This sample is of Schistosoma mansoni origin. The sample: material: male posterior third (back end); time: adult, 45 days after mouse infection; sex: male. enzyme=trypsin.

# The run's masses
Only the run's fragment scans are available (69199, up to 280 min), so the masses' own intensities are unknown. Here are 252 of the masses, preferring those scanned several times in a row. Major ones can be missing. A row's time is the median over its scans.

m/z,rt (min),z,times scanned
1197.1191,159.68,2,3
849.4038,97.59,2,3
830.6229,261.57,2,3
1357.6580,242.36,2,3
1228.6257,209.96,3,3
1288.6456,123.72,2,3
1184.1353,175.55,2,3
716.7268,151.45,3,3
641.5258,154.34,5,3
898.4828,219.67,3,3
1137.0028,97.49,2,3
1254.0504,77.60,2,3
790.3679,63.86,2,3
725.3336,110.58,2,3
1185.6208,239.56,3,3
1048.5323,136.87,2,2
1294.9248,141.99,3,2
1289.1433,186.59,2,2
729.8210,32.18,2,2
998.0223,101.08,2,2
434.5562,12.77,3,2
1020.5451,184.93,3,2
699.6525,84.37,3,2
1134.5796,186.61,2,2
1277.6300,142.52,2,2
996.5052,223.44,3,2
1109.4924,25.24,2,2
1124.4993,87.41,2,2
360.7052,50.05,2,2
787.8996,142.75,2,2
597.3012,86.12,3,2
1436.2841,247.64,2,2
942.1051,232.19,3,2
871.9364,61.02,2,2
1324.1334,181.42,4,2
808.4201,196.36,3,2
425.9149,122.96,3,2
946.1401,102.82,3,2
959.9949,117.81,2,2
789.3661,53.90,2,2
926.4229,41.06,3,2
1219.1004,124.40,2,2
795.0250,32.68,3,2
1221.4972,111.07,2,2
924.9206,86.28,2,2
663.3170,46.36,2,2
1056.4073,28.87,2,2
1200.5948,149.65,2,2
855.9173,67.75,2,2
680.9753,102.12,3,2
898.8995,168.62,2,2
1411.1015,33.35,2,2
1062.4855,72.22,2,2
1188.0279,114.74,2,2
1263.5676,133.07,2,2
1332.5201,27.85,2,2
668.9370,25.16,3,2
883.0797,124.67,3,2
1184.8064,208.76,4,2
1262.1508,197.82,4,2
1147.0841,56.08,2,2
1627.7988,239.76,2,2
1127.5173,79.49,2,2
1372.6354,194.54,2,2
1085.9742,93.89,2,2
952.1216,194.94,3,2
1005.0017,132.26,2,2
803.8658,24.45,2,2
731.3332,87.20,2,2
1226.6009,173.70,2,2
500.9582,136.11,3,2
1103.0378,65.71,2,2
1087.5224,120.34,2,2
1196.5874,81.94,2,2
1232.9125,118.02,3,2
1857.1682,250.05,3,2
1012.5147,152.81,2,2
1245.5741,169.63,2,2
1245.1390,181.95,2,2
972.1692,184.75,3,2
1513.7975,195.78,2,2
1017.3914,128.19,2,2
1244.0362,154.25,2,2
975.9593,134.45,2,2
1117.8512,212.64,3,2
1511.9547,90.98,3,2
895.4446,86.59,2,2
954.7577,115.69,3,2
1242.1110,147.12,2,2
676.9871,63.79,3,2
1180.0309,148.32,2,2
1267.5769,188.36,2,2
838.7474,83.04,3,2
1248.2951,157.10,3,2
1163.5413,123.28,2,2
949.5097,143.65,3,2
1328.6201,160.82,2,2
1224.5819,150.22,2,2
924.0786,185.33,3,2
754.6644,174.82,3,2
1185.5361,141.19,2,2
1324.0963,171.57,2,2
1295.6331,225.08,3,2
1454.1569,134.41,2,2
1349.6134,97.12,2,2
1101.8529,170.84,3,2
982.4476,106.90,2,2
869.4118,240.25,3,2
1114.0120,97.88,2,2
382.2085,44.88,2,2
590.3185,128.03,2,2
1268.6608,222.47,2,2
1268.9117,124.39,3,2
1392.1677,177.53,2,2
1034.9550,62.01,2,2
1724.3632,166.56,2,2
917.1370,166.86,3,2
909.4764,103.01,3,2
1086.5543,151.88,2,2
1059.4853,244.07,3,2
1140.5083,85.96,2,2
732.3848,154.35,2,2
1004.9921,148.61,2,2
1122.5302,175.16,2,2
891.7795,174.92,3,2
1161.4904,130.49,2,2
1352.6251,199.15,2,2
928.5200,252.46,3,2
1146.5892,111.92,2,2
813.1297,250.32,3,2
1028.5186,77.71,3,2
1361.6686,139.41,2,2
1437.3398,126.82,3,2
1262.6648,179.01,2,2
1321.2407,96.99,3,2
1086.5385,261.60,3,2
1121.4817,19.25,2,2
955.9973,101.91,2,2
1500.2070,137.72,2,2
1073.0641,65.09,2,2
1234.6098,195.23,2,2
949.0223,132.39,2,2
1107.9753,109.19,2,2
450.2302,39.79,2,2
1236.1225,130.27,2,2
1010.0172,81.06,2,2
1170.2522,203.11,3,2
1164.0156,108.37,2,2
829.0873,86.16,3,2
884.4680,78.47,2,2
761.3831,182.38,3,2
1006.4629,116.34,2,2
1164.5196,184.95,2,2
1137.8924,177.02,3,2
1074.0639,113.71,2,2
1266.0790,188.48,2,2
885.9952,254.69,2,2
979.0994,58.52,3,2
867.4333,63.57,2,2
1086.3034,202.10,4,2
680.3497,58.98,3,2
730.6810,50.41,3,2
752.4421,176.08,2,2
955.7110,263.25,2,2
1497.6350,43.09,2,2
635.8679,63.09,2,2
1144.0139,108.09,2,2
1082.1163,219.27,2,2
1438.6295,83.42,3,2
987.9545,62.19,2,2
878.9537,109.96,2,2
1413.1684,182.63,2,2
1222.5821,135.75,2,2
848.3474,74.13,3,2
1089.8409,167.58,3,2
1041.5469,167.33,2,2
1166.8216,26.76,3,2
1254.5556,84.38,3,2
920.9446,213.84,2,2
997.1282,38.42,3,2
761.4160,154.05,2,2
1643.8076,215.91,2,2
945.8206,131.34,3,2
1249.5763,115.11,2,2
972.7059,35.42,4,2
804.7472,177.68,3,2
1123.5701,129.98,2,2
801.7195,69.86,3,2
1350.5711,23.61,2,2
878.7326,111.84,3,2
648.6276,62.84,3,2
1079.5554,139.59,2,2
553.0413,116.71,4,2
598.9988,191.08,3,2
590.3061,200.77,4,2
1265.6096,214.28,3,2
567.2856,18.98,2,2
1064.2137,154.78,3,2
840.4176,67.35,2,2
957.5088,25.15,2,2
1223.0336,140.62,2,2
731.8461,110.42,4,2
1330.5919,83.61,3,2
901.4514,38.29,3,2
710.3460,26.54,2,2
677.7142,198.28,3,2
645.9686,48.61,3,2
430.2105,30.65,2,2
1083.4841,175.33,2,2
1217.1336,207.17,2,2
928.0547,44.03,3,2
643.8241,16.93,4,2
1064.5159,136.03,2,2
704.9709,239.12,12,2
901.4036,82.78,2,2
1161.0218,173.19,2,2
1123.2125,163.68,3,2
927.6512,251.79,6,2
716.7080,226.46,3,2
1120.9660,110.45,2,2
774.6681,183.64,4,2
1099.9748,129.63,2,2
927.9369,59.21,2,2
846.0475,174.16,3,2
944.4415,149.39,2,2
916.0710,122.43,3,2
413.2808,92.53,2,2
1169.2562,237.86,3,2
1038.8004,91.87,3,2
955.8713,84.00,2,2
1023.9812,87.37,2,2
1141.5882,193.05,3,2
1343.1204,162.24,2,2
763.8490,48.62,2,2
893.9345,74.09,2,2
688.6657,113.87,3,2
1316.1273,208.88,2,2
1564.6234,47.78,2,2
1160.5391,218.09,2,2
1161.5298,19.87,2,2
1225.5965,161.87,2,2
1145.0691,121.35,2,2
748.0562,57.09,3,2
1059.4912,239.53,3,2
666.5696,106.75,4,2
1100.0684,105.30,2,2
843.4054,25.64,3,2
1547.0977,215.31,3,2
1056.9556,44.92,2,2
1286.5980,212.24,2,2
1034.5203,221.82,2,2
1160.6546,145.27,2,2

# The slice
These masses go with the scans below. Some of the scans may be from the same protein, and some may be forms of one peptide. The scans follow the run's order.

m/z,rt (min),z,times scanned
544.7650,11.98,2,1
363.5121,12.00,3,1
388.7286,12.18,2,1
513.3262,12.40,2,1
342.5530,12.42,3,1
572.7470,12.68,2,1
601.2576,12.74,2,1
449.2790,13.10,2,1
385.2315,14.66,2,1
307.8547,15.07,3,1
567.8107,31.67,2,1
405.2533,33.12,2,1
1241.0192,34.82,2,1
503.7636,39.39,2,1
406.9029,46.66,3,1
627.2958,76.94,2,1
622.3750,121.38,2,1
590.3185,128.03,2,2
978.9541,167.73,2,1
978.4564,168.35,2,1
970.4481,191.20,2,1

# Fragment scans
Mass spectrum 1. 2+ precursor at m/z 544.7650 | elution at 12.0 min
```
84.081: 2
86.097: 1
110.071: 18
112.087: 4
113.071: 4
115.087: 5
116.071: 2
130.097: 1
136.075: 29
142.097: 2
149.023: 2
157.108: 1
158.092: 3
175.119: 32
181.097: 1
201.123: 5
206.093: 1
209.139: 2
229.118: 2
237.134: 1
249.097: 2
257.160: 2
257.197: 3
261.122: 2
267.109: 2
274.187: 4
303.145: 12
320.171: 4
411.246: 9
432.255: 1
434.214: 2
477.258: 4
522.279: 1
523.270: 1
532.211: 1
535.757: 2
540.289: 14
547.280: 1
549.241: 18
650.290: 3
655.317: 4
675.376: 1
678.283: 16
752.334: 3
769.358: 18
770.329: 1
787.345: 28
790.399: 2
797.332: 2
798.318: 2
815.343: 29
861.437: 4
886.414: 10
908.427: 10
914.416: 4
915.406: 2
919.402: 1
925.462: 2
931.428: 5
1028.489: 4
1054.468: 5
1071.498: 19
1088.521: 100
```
Leading candidate: YRNDEHVR
How sure: confident, 99%
Lower-ranked matches: none found
Source protein: Tetraspanin (Q8ITD7)
Fragment annotation:
1088.521 precursor
175.119 y1
815.343 b6
136.075 imm. Y
787.345 a6
110.071 imm. H
549.241 b4
769.358 y6
678.283 b5
540.289 y4
303.145 b2-NH3
886.414 a7
908.427 y7-NH3
411.246 y3
320.171 b2
274.187 y2
112.087 imm. R-NH3
914.416 b7
655.317 y5
650.290 a5
158.092 y1-NH3
752.334 y6-NH3
267.109 internal EH
925.462 y7
797.332 b6-H2O
798.318 b6-NH3
257.160 y2-NH3
209.139 internal HV-CO
434.214 b3
535.757 precursor-H2O 2+
249.097 internal EH-H2O
522.279 y4-H2O
157.108 y1-H2O
532.211 b4-NH3
237.134 internal HV

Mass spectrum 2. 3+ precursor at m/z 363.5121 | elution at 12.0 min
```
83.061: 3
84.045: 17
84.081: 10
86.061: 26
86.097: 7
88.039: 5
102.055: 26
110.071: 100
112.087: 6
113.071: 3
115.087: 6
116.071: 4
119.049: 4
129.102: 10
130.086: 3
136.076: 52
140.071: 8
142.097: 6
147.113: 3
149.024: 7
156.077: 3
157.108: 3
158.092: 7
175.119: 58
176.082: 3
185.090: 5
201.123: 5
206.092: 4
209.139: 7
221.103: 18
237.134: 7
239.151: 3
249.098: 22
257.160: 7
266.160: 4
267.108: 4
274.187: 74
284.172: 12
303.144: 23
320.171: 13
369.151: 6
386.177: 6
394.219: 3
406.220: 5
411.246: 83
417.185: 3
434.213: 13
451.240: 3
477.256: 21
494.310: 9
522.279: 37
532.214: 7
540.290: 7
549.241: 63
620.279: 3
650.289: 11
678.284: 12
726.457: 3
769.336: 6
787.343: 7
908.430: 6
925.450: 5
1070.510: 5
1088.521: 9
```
Same neutral mass as scan 1, at another charge and at about the same time. Recurring here: scan 1's b2, b3, b4, b5, y1, y2, y3 and y4.
Leading candidate: YRNDEHVR
How sure: confident, 99%
Lower-ranked matches: none found
Source protein: Tetraspanin (Q8ITD7)
Fragment annotation:
110.071 imm. H
411.246 y3
274.187 y2
549.241 b4
175.119 y1
136.076 imm. Y
522.279 y4-H2O
102.055 imm. E
303.144 b2-NH3
249.098 internal EH-H2O
84.045 imm. E-H2O
320.171 b2
434.213 b3
678.284 b5
650.289 a5
1088.521 precursor
540.290 y4
158.092 y1-NH3
237.134 internal HV
257.160 y2-NH3
532.214 b4-NH3
209.139 internal HV-CO
112.087 imm. R-NH3
386.177 internal RND
908.430 y7-NH3
406.220 a3
88.039 imm. D
267.108 internal EH
394.219 y3-NH3
417.185 b3-NH3
157.108 y1-H2O

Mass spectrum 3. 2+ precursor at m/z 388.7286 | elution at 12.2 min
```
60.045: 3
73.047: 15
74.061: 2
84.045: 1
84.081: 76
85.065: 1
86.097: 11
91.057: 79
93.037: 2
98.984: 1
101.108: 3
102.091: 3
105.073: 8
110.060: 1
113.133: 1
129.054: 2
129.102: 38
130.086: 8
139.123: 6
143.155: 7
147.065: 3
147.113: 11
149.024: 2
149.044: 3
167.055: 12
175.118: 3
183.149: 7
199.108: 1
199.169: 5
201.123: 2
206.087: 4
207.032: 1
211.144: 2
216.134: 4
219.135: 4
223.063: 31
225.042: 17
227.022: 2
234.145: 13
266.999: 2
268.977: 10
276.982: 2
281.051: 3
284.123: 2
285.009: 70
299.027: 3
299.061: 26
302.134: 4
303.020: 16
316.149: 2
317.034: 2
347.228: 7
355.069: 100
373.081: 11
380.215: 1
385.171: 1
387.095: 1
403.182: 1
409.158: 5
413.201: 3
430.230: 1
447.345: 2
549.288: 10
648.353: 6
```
Leading candidate: KVSDLSK
How sure: probable, 90%
Lower-ranked matches: none found
Source protein: Tetraspanin (Q8ITD7)
Fragment annotation:
84.081 imm. K-NH3
129.102 y1-H2O
234.145 y2
147.113 y1
86.097 imm. L/I
549.288 y5
130.086 y1-NH3
347.228 y3
648.353 y6
216.134 y2-H2O
101.108 a1
60.045 imm. S
413.201 b4-NH3
211.144 b2-NH3
380.215 precursor-NH3 2+
430.230 b4

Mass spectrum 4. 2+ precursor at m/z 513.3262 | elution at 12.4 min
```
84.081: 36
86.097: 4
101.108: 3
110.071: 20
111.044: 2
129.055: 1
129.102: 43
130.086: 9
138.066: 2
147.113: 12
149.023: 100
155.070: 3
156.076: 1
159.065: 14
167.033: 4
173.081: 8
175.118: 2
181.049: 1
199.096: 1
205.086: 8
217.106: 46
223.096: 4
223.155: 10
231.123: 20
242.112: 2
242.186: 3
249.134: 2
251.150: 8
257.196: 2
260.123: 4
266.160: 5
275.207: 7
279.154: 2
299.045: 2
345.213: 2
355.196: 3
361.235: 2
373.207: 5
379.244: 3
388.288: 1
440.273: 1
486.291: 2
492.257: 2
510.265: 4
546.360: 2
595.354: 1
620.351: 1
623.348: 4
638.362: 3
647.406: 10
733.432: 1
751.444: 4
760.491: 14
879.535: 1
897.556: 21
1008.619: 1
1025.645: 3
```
Leading candidate: KHITSALKK
How sure: confident, 99%
Lower-ranked matches: none found
Source protein: Tetraspanin (Q8ITD7)
Fragment annotation:
129.102 y1-H2O
84.081 imm. K-NH3
897.556 y8
110.071 imm. H
760.491 y7
147.113 y1
647.406 y6
130.086 y1-NH3
275.207 y2
373.207 internal ITSA
266.160 b2
86.097 imm. L/I
751.444 b7
260.123 internal TSA
1025.645 precursor
638.362 b6
379.244 b3
101.108 a1
249.134 b2-NH3
242.112 internal TSA-H2O
546.360 y5
257.196 y2-H2O
361.235 b3-H2O
388.288 y3
440.273 b8 2+
620.351 b6-H2O
879.535 b8
733.432 b7-H2O

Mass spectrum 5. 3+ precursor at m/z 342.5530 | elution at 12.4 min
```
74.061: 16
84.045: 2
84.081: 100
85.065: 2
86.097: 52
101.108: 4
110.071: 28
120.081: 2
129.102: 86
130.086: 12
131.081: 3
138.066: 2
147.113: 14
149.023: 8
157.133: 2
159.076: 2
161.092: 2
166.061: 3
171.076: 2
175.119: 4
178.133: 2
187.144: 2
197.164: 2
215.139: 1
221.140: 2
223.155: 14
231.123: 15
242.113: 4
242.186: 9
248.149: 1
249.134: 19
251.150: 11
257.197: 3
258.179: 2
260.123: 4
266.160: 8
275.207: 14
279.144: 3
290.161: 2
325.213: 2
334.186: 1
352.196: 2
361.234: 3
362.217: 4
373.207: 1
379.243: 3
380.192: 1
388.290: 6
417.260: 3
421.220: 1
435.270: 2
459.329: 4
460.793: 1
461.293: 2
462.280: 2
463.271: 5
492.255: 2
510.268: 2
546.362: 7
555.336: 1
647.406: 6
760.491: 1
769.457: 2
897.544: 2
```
The same neutral mass as scan 4, at another charge and at about the same time. Shared peaks include scan 4's b3, y1, y2, y3, y5, y6, y7 and y8.
Leading candidate: KHITSALKK
How sure: confident, 99%
Lower-ranked matches: none found
Source protein: Tetraspanin (Q8ITD7)
Fragment annotation:
84.081 imm. K-NH3
129.102 y1-H2O
86.097 imm. L/I
110.071 imm. H
249.134 b2-NH3
74.061 y1 2+
147.113 y1
275.207 y2
130.086 y1-NH3
266.160 b2
546.362 y5
388.290 y3
647.406 y6
463.271 b4-NH3
459.329 y4
101.108 a1
242.113 internal TSA-H2O
362.217 b3-NH3
260.123 internal TSA
257.197 y2-H2O
379.243 b3
361.234 b3-H2O
258.179 y2-NH3
352.196 internal HIT
462.280 b4-H2O
897.544 y8
334.186 internal HIT-H2O
373.207 internal ITSA
248.149 b2-H2O
760.491 y7

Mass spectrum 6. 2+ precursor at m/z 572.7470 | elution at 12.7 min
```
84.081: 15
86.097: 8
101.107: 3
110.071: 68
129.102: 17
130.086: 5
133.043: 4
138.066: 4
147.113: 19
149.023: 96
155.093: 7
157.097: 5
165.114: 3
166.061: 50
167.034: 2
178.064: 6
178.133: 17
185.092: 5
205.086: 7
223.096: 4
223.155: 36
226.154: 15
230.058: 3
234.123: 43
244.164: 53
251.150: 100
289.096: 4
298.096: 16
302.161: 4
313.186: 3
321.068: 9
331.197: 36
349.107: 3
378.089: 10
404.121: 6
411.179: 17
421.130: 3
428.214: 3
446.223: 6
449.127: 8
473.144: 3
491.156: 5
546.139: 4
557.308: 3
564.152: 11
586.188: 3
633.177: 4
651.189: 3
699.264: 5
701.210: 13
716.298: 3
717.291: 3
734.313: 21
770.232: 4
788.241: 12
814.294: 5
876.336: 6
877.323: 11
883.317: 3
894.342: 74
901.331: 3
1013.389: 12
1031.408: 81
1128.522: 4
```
Leading candidate: LHC[Carbamidomethyl]C[Carbamidomethyl]GADSPK
How sure: confident, 99%
Lower-ranked matches: none found
Source protein: Tetraspanin (Q8ITD7)
Fragment annotation:
251.150 b2
1031.408 y9
894.342 y8
110.071 imm. H
244.164 y2
331.197 y3
223.155 a2
734.313 y7
147.113 y1
129.102 y1-H2O
411.179 b3
298.096 internal HC[Carbamidomethyl]
84.081 imm. K-NH3
226.154 y2-H2O
1013.389 y9-H2O
877.323 y8-NH3
378.089 internal C[Carbamidomethyl]C[Carbamidomethyl]G
321.068 internal C[Carbamidomethyl]C[Carbamidomethyl]
449.127 internal C[Carbamidomethyl]C[Carbamidomethyl]GA
86.097 imm. L/I
876.336 y8-H2O
446.223 y4
404.121 internal C[Carbamidomethyl]GAD
130.086 y1-NH3
157.097 internal SP-CO
699.264 b6
814.294 b7
185.092 internal SP
289.096 internal C[Carbamidomethyl]GA
133.043 imm. C(cam)
901.331 b8
883.317 b8-H2O
428.214 y4-H2O
101.107 imm. K
716.298 y7-H2O
313.186 y3-H2O
717.291 y7-NH3

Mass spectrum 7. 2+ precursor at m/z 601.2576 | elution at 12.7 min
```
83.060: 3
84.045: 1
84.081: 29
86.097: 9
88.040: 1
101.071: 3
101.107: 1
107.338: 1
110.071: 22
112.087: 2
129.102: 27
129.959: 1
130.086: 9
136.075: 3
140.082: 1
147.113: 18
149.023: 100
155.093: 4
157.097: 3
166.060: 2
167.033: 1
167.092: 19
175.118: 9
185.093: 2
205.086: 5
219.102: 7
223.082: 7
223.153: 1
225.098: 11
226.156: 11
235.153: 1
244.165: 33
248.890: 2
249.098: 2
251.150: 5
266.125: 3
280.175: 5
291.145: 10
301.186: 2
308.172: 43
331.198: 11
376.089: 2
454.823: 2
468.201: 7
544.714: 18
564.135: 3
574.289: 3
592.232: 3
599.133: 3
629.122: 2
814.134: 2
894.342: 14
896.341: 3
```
Relative to scan 6, this peptide measures about 57.02 Da heavier. The peaks in common include that scan's y1, y2, y3 and y8. Moved by the same mass: scan 6's b2 to 308.172, b3 to 468.201.
Leading candidate: LH[Carbamidomethyl]C[Carbamidomethyl]C[Carbamidomethyl]GADSPK
How sure: likely, 80%
Lower-ranked matches: [Carbamidomethyl]-LHC[Carbamidomethyl]C[Carbamidomethyl]GADSPK, unlikely, 10%
Source protein: Tetraspanin (Q8ITD7)
Fragment annotation, taking the likeliest candidate:
308.172 b2
244.165 y2
84.081 imm. K-NH3
129.102 y1-H2O
110.071 imm. H
147.113 y1
544.714 y9 2+
894.342 y8
331.198 y3
226.156 y2-H2O
86.097 imm. L/I
130.086 y1-NH3
468.201 b3
280.175 a2
101.107 imm. K
88.040 imm. D

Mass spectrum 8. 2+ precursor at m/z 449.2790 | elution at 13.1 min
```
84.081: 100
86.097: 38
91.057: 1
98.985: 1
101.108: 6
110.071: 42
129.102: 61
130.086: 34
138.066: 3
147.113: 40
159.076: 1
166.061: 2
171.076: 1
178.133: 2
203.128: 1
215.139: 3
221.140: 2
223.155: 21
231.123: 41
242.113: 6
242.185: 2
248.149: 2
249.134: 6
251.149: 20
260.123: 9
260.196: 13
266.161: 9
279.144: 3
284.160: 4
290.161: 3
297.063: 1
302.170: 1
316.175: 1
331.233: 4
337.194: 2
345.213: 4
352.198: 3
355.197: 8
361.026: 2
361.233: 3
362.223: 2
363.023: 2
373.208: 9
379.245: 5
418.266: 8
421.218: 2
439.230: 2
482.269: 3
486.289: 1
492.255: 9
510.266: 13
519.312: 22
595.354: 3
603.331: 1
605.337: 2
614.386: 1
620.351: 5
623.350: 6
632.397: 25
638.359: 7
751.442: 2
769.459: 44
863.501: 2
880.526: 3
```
Compared with scan 5, the neutral mass is about 128.09 Da lighter. The peaks in common include scan 5's b2, b3 and y1. Shifted by that mass: scan 5's y3 to 260.196 (y2 here), y4 to 331.233 (y3 here), y5 to 418.266 (y4 here), y6 to 519.312 (y5 here), y7 to 632.397 (y6 here).
Leading candidate: KHITSALK
How sure: confident, 99%
Lower-ranked matches: none found
Source protein: Tetraspanin (Q8ITD7)
Fragment annotation:
84.081 imm. K-NH3
129.102 y1-H2O
769.459 y7
110.071 imm. H
147.113 y1
86.097 imm. L/I
130.086 y1-NH3
632.397 y6
519.312 y5
223.155 internal HI-CO
251.149 internal HI
260.196 y2
260.123 internal TSA
373.208 internal ITSA
266.161 b2
418.266 y4
638.359 b6
101.108 a1
242.113 internal TSA-H2O
249.134 b2-NH3
620.351 b6-H2O
379.245 b3
284.160 internal ITS-H2O
331.233 y3
361.233 b3-H2O
215.139 internal IT
352.198 internal HIT
242.185 y2-H2O
751.442 b7
439.230 internal HITS
248.149 b2-H2O
302.170 internal ITS
614.386 y6-H2O
159.076 internal SA

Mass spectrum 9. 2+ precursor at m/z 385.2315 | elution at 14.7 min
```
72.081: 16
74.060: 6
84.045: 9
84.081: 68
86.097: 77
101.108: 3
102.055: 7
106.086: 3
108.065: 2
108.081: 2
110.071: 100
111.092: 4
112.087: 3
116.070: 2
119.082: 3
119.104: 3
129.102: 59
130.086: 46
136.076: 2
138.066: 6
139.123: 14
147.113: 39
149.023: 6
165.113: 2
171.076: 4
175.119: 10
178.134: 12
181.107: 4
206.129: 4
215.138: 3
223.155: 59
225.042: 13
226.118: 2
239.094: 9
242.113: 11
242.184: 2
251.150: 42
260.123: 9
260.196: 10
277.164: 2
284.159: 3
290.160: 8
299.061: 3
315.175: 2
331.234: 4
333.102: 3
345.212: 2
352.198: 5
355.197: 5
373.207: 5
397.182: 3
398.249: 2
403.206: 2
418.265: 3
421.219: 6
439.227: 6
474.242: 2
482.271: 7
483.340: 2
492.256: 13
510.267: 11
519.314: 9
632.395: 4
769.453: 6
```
Relative to scan 8, this peptide measures about 128.10 Da lighter. Recurring here: that scan's y1, y2, y3, y4, y5 and y6. Shifted by that mass: that scan's b3 to 251.150 (b2 here), b6 to 510.267 (b5 here).
Leading candidate: HITSALK
How sure: confident, 99%
Lower-ranked matches: none found
Source protein: Tetraspanin (Q8ITD7)
Fragment annotation:
110.071 imm. H
86.097 imm. L/I
84.081 imm. K-NH3
129.102 y1-H2O
223.155 a2
130.086 y1-NH3
251.150 b2
147.113 y1
492.256 b5-H2O
242.113 internal TSA-H2O
510.267 b5
260.196 y2
260.123 internal TSA
519.314 y5
482.271 a5
421.219 b4-H2O
439.227 b4
769.453 precursor
74.060 imm. T
373.207 internal ITSA
352.198 b3
632.395 y6
331.234 y3
418.265 y4
215.138 internal IT
101.108 imm. K
242.184 y2-H2O

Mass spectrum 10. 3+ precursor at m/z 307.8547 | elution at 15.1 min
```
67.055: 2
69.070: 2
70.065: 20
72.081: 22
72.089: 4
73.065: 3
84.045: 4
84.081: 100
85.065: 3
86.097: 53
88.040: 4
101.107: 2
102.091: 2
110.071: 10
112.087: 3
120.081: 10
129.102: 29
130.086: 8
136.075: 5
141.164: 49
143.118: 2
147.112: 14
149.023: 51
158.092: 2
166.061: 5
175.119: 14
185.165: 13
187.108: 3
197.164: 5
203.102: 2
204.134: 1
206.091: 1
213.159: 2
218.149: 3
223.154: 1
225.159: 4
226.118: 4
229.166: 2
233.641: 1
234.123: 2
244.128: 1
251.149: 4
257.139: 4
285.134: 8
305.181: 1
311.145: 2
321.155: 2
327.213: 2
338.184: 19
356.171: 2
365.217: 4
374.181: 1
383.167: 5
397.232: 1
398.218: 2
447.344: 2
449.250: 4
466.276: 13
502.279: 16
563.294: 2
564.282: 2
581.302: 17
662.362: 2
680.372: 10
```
Leading candidate: KLVDKYR
How sure: confident, 99%
Lower-ranked matches: none found
Source protein: Tetraspanin (Q8ITD7)
Fragment annotation:
84.081 imm. K-NH3
86.097 imm. L/I
72.081 imm. V
338.184 y2
581.302 y4
175.119 y1
466.276 y3
680.372 y5
136.075 imm. Y
449.250 y3-NH3
88.040 imm. D
365.217 b6-H2O 2+
225.159 b2-NH3
112.087 imm. R-NH3
321.155 y2-NH3
563.294 y4-H2O
158.092 y1-NH3
662.362 y5-H2O
564.282 y4-NH3
101.107 a1
233.641 y3 2+
397.232 y6 2+

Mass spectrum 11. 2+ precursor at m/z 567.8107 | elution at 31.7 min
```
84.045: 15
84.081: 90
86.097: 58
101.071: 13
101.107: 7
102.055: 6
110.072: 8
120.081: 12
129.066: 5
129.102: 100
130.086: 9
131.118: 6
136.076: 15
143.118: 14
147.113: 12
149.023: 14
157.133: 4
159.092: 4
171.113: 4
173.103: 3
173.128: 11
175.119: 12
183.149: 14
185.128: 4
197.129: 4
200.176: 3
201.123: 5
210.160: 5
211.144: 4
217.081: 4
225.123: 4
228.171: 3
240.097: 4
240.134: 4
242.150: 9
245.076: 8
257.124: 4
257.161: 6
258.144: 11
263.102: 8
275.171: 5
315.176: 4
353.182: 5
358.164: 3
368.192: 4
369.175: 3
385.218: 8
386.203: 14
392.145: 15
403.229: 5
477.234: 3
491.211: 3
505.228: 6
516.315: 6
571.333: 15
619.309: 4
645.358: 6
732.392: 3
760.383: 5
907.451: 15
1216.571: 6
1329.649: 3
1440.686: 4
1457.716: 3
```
Leading candidate: KVFDEIQQK
How sure: confident, 99%
Lower-ranked matches: none found
Source protein: Tetraspanin (Q8ITD7)
Fragment annotation:
129.102 y1-H2O
84.081 imm. K-NH3
86.097 imm. L/I
84.045 imm. E-H2O
392.145 internal FDE
907.451 y7
386.203 y3-NH3
101.071 imm. Q
120.081 imm. F
147.113 y1
258.144 y2-NH3
130.086 y1-NH3
385.218 y3-H2O
101.107 a1
645.358 y5
257.161 y2-H2O
516.315 y4
102.055 imm. E
505.228 internal FDEI
275.171 y2
760.383 y6
403.229 y3
210.160 b2-H2O
211.144 b2-NH3
619.309 b5
200.176 a2
732.392 b6
228.171 b2
491.211 internal VFDE

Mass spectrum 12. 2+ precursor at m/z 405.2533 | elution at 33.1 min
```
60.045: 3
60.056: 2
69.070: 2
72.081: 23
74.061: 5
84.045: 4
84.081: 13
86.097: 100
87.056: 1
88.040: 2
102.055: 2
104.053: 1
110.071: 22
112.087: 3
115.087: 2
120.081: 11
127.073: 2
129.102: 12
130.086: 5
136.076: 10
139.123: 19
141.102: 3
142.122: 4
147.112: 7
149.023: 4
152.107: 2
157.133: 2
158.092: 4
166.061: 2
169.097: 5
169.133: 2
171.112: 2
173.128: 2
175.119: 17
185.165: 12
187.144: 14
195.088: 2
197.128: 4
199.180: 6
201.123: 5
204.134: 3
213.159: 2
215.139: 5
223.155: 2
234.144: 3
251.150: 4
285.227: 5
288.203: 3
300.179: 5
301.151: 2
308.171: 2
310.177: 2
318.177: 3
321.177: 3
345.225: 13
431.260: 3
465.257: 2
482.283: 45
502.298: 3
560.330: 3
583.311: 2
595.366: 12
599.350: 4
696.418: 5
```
Leading candidate: LTLHGLR
How sure: confident, 99%
Lower-ranked matches: none found
Source protein: RNA helicase (G4V6L7)
Fragment annotation:
86.097 imm. L/I
482.283 y4
110.071 imm. H
175.119 y1
187.144 a2
345.225 y3
595.366 y5
696.418 y6
215.139 b2
74.061 imm. T
197.128 b2-H2O
251.150 internal LH
158.092 y1-NH3
288.203 y2
112.087 imm. R-NH3
465.257 y4-NH3
195.088 internal HG
308.171 internal LHG
223.155 internal LH-CO
171.112 internal GL

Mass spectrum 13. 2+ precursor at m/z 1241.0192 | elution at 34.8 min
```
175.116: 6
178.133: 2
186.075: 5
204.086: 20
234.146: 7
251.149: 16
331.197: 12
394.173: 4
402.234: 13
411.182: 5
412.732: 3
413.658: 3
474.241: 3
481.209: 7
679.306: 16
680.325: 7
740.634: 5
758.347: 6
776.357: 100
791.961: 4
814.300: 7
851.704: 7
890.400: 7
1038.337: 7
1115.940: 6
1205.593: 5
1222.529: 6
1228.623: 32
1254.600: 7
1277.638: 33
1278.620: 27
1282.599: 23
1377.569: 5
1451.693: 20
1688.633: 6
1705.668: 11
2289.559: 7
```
Against scan 6, the neutral mass is about 1336.54 Da heavier. Shared peaks include that scan's b2, b3 and b7.
Leading candidate: LHC[Carbamidomethyl]C[Carbamidomethyl]GADSPKDYGEN[Deamidated]PPTSC[Carbamidomethyl]SK
How sure: likely, 70%
Lower-ranked matches: LHC[Carbamidomethyl]C[Carbamidomethyl]GADSPKDYGENPPTSC[Carbamidomethyl]SK selected as M+1, unlikely, 20%
Source protein: Tetraspanin (Q8ITD7)
Fragment annotation, taking the likeliest candidate:
776.357 y7
251.149 b2
679.306 y6
1705.668 b15
481.209 y4
234.146 y2
814.300 b7
758.347 y7-H2O
1688.633 b15-NH3
1115.940 y20 2+
411.182 b3
394.173 y3

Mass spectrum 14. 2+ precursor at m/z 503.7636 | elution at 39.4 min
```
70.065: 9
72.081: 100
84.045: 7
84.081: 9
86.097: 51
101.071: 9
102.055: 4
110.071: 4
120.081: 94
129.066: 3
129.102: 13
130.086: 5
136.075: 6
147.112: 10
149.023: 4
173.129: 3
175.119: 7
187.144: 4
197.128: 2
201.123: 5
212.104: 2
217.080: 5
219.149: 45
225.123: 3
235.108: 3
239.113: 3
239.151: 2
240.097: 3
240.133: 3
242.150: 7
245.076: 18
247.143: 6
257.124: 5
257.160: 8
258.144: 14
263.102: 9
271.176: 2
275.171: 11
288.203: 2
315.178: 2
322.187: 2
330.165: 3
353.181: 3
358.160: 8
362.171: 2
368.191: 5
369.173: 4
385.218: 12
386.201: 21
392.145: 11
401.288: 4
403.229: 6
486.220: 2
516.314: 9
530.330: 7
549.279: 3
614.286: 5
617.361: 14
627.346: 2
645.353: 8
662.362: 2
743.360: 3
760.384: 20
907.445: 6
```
Relative to scan 11, the neutral mass is about 128.09 Da lighter. Recurring here: that scan's y1, y2, y3, y4, y5, y6 and y7.
Leading candidate: VFDEIQQK
How sure: confident, 99%
Lower-ranked matches: none found
Source protein: Tetraspanin (Q8ITD7)
Fragment annotation:
72.081 imm. V
120.081 imm. F
86.097 imm. L/I
219.149 a2
386.201 y3-NH3
760.384 y6
245.076 internal DE
258.144 y2-NH3
129.102 y1-H2O
385.218 y3-H2O
275.171 y2
392.145 internal FDE
147.112 y1
101.071 imm. Q
516.314 y4
263.102 internal FD
84.081 imm. K-NH3
257.160 y2-H2O
358.160 internal DEI
645.353 y5
84.045 imm. E-H2O
242.150 internal IQ
907.445 y7
403.229 y3
247.143 b2
257.124 internal QQ
130.086 y1-NH3
217.080 internal DE-CO
102.055 imm. E
235.108 internal FD-CO
743.360 y6-NH3
362.171 b3
627.346 y5-H2O
486.220 internal DEIQ

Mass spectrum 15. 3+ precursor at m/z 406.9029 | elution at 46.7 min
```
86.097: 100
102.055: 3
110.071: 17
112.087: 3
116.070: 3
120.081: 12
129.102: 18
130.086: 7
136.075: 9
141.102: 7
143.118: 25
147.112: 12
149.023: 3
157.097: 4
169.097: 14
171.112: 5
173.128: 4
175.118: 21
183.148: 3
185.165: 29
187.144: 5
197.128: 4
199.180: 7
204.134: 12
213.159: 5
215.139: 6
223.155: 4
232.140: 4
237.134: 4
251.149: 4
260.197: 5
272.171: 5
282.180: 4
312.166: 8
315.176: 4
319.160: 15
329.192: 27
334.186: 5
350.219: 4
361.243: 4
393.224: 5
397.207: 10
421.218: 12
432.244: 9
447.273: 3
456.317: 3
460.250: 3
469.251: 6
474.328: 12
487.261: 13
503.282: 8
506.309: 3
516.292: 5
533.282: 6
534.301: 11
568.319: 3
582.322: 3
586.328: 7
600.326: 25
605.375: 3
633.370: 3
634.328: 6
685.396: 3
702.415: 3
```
Leading candidate: SPVHIVVGTPGR
How sure: confident, 99%
Lower-ranked matches: none found
Source protein: RNA helicase (G4V6L7)
Fragment annotation:
86.097 imm. L/I
185.165 internal IV-CO
329.192 y3
175.118 y1
110.071 imm. H
487.261 y5
421.218 b4
534.301 b5
312.166 y3-NH3
586.328 y6
469.251 y5-H2O
334.186 internal PVH
393.224 a4
516.292 b5-H2O
213.159 internal IV
232.140 y2
197.128 internal PV
251.149 internal HI
237.134 internal VH
157.097 a2
223.155 internal HI-CO
350.219 internal VHI
568.319 y6-H2O
605.375 a6
633.370 b6
506.309 a5
685.396 y7
112.087 imm. R-NH3
447.273 internal PVHI

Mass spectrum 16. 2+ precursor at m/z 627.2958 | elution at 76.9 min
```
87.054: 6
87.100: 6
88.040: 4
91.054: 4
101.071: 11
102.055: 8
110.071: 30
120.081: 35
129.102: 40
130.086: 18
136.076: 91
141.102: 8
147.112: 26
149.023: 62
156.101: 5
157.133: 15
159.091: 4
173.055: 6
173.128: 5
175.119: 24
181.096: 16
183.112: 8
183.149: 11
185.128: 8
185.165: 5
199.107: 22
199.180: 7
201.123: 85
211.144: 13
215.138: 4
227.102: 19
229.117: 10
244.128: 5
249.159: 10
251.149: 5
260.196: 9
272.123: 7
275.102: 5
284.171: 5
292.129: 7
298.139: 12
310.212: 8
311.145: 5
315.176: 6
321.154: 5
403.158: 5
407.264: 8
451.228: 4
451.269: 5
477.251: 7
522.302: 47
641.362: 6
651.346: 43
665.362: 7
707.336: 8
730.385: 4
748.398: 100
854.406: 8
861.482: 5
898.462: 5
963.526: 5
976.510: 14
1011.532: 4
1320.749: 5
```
Leading candidate: DGVQFTEGC[Carbamidomethyl]IK
How sure: probable, 90%
Lower-ranked matches: none found
Source protein: Tetraspanin (Q8ITD7)
Fragment annotation:
129.102 y1-H2O
120.081 imm. F
147.112 y1
130.086 y1-NH3
101.071 imm. Q
260.196 y2
707.336 y6
854.406 y7
102.055 imm. E
477.251 y4
272.123 b3
173.055 b2
244.128 a3
88.040 a1

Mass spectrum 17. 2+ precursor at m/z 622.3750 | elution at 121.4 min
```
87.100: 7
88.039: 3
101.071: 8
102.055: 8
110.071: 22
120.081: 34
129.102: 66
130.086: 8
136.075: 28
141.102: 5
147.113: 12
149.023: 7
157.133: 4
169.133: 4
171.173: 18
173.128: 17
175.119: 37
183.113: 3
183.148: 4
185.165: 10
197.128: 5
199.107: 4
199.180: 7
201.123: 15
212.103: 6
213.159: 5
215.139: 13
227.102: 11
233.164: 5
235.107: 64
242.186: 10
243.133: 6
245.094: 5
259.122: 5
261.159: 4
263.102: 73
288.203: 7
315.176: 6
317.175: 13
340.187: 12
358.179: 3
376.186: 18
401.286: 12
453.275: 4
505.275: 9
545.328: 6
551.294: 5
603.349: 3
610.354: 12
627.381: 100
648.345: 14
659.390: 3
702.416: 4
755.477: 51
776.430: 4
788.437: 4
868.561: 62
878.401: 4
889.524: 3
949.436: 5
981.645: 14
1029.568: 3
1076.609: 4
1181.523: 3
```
Leading candidate: DFILKPELLR
How sure: confident, 99%
Lower-ranked matches: none found
Source protein: RNA helicase (G4V6L7)
Fragment annotation:
627.381 y5
263.102 b2
235.107 a2
868.561 y7
755.477 y6
175.119 y1
120.081 imm. F
376.186 b3
981.645 y8
215.139 internal EL-CO
401.286 y3
610.354 y5-NH3
340.187 internal PEL
227.102 internal PE
242.186 internal LK
102.055 imm. E
288.203 y2
243.133 internal EL
233.164 internal FI-CO
245.094 b2-H2O
261.159 internal FI
199.107 internal PE-CO
88.039 a1
358.179 b3-H2O

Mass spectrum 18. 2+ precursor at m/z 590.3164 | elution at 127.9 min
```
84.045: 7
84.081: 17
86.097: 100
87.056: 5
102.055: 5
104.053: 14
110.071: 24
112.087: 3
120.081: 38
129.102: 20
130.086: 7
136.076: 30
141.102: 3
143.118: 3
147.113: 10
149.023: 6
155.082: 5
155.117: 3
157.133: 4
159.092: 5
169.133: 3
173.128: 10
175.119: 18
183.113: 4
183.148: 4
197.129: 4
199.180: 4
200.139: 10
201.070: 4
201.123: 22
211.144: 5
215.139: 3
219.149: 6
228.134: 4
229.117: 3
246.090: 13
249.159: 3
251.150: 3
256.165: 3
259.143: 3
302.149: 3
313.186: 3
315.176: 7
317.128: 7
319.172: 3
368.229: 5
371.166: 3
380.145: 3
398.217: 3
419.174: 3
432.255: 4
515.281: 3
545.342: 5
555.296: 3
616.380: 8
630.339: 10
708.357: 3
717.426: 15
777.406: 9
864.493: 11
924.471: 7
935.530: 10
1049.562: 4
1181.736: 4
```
Leading candidate: VGVFFGGMPIR
How sure: probable, 90%
Lower-ranked matches: none found
Source protein: RNA helicase (G4V6L7)
Fragment annotation:
86.097 imm. L/I
120.081 imm. F
129.102 a2
175.119 y1
104.053 imm. M
246.090 internal GGM
630.339 y6
777.406 y7
924.471 y8
368.229 y3-NH3
112.087 imm. R-NH3
256.165 b3

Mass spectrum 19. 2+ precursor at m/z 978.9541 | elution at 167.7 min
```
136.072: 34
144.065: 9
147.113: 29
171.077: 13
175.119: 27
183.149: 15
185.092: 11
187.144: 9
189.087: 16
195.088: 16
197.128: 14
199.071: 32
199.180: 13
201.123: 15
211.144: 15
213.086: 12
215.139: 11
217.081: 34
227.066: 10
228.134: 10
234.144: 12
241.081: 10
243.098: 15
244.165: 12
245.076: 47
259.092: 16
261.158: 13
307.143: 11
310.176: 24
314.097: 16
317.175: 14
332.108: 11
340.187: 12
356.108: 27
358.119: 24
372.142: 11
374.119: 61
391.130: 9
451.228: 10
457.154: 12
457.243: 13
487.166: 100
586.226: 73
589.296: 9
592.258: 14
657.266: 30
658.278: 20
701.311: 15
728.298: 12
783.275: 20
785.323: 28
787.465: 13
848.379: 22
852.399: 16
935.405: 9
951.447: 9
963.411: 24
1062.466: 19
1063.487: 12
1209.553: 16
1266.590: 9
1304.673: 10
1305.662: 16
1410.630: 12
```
Leading candidate: NFM[Oxidation]QDPLEIFIENDSK selected as M+1
How sure: possible, 55%
Lower-ranked matches: N[Deamidated]FM[Oxidation]QDPLEIFIENDSK, unlikely, 5%; NFM[Oxidation]Q[Deamidated]DPLEIFIENDSK, unlikely, 5%
Source protein: RNA helicase (G4V6L7), if the peptide is right
Fragment annotation, taking the likeliest candidate:
147.113 y1
592.258 y5
234.144 y2
1304.673 y11

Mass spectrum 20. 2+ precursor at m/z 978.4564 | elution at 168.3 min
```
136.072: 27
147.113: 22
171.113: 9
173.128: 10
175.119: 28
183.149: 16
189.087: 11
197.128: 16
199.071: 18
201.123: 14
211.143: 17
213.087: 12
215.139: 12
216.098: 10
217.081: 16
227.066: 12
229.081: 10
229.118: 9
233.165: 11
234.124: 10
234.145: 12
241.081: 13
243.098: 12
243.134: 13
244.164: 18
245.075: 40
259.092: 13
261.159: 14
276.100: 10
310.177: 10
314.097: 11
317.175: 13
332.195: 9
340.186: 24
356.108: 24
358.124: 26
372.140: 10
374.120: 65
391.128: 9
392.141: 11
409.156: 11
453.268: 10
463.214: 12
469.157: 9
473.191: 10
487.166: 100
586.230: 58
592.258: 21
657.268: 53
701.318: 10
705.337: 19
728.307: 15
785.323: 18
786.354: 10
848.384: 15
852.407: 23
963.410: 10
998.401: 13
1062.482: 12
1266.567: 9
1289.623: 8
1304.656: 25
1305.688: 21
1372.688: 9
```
Leading candidate: NFM[Oxidation]QDPLEIFIENDSK
How sure: probable, 90%
Lower-ranked matches: none found
Source protein: RNA helicase (G4V6L7)
Fragment annotation:
1304.656 y11
852.407 y7
147.113 y1
592.258 y5
705.337 y6
463.214 y4
234.145 y2
409.156 b3
234.124 a2

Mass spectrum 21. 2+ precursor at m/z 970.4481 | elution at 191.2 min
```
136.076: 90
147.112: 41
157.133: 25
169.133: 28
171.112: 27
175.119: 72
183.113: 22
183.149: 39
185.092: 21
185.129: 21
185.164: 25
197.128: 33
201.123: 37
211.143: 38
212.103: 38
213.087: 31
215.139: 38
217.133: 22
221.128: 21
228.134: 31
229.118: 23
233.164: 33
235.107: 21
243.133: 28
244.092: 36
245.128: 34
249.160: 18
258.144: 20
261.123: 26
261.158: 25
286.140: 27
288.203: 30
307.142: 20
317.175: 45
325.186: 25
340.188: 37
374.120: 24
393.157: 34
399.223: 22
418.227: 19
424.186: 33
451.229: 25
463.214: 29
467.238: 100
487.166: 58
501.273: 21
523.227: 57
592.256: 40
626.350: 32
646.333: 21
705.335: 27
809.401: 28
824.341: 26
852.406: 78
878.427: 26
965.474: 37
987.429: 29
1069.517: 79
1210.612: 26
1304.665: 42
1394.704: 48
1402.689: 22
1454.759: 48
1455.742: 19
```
Compared with scan 20, this peptide measures about 16.02 Da lighter. Shared peaks include that scan's y1, y4, y5, y6, y7 and y11.
Leading candidate: NFMQDPLEIFIENDSK
How sure: probable, 90%
Lower-ranked matches: none found
Source protein: RNA helicase (G4V6L7)
Fragment annotation:
852.406 y7
1304.665 y11
147.112 y1
592.256 y5
393.157 b3
463.214 y4
705.335 y6

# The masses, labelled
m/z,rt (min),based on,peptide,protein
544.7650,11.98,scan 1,YRNDEHVR,Tetraspanin (Q8ITD7)
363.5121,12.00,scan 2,YRNDEHVR,Tetraspanin (Q8ITD7)
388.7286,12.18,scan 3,KVSDLSK,Tetraspanin (Q8ITD7)
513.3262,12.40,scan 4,KHITSALKK,Tetraspanin (Q8ITD7)
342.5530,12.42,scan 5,KHITSALKK,Tetraspanin (Q8ITD7)
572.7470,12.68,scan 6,LHC[Carbamidomethyl]C[Carbamidomethyl]GADSPK,Tetraspanin (Q8ITD7)
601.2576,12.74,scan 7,LH[Carbamidomethyl]C[Carbamidomethyl]C[Carbamidomethyl]GADSPK (site uncertain),Tetraspanin (Q8ITD7)
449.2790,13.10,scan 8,KHITSALK,Tetraspanin (Q8ITD7)
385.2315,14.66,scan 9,HITSALK,Tetraspanin (Q8ITD7)
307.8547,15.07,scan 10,KLVDKYR,Tetraspanin (Q8ITD7)
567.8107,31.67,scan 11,KVFDEIQQK,Tetraspanin (Q8ITD7)
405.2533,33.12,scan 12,LTLHGLR,RNA helicase (G4V6L7)
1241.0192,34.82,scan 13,LHC[Carbamidomethyl]C[Carbamidomethyl]GADSPKDYGEN[Deamidated]PPTSC[Carbamidomethyl]SK (uncertain),Tetraspanin (Q8ITD7)
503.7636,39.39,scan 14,VFDEIQQK,Tetraspanin (Q8ITD7)
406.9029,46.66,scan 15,SPVHIVVGTPGR,RNA helicase (G4V6L7)
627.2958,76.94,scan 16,DGVQFTEGC[Carbamidomethyl]IK,Tetraspanin (Q8ITD7)
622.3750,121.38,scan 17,DFILKPELLR,RNA helicase (G4V6L7)
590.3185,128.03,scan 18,VGVFFGGMPIR,RNA helicase (G4V6L7)
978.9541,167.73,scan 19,NFM[Oxidation]QDPLEIFIENDSK selected as M+1 (uncertain),"RNA helicase (G4V6L7), if the peptide is right"
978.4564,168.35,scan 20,NFM[Oxidation]QDPLEIFIENDSK,RNA helicase (G4V6L7)
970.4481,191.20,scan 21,NFMQDPLEIFIENDSK,RNA helicase (G4V6L7)

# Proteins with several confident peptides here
- Scans 1, 2, 3, 4, 5, 6, 7, 8, 9, 10, 11, 13, 14 and 16: 11 peptides of Tetraspanin (Q8ITD7). These scans cover residues 113-182 of its 239 residues.
- Scans 12, 15, 17, 18, 20 and 21: 5 peptides of RNA helicase (G4V6L7). These scans cover residues 47-56, 144-154, 163-174 and 240-262 of its 426 residues. Scan 19 may belong here too.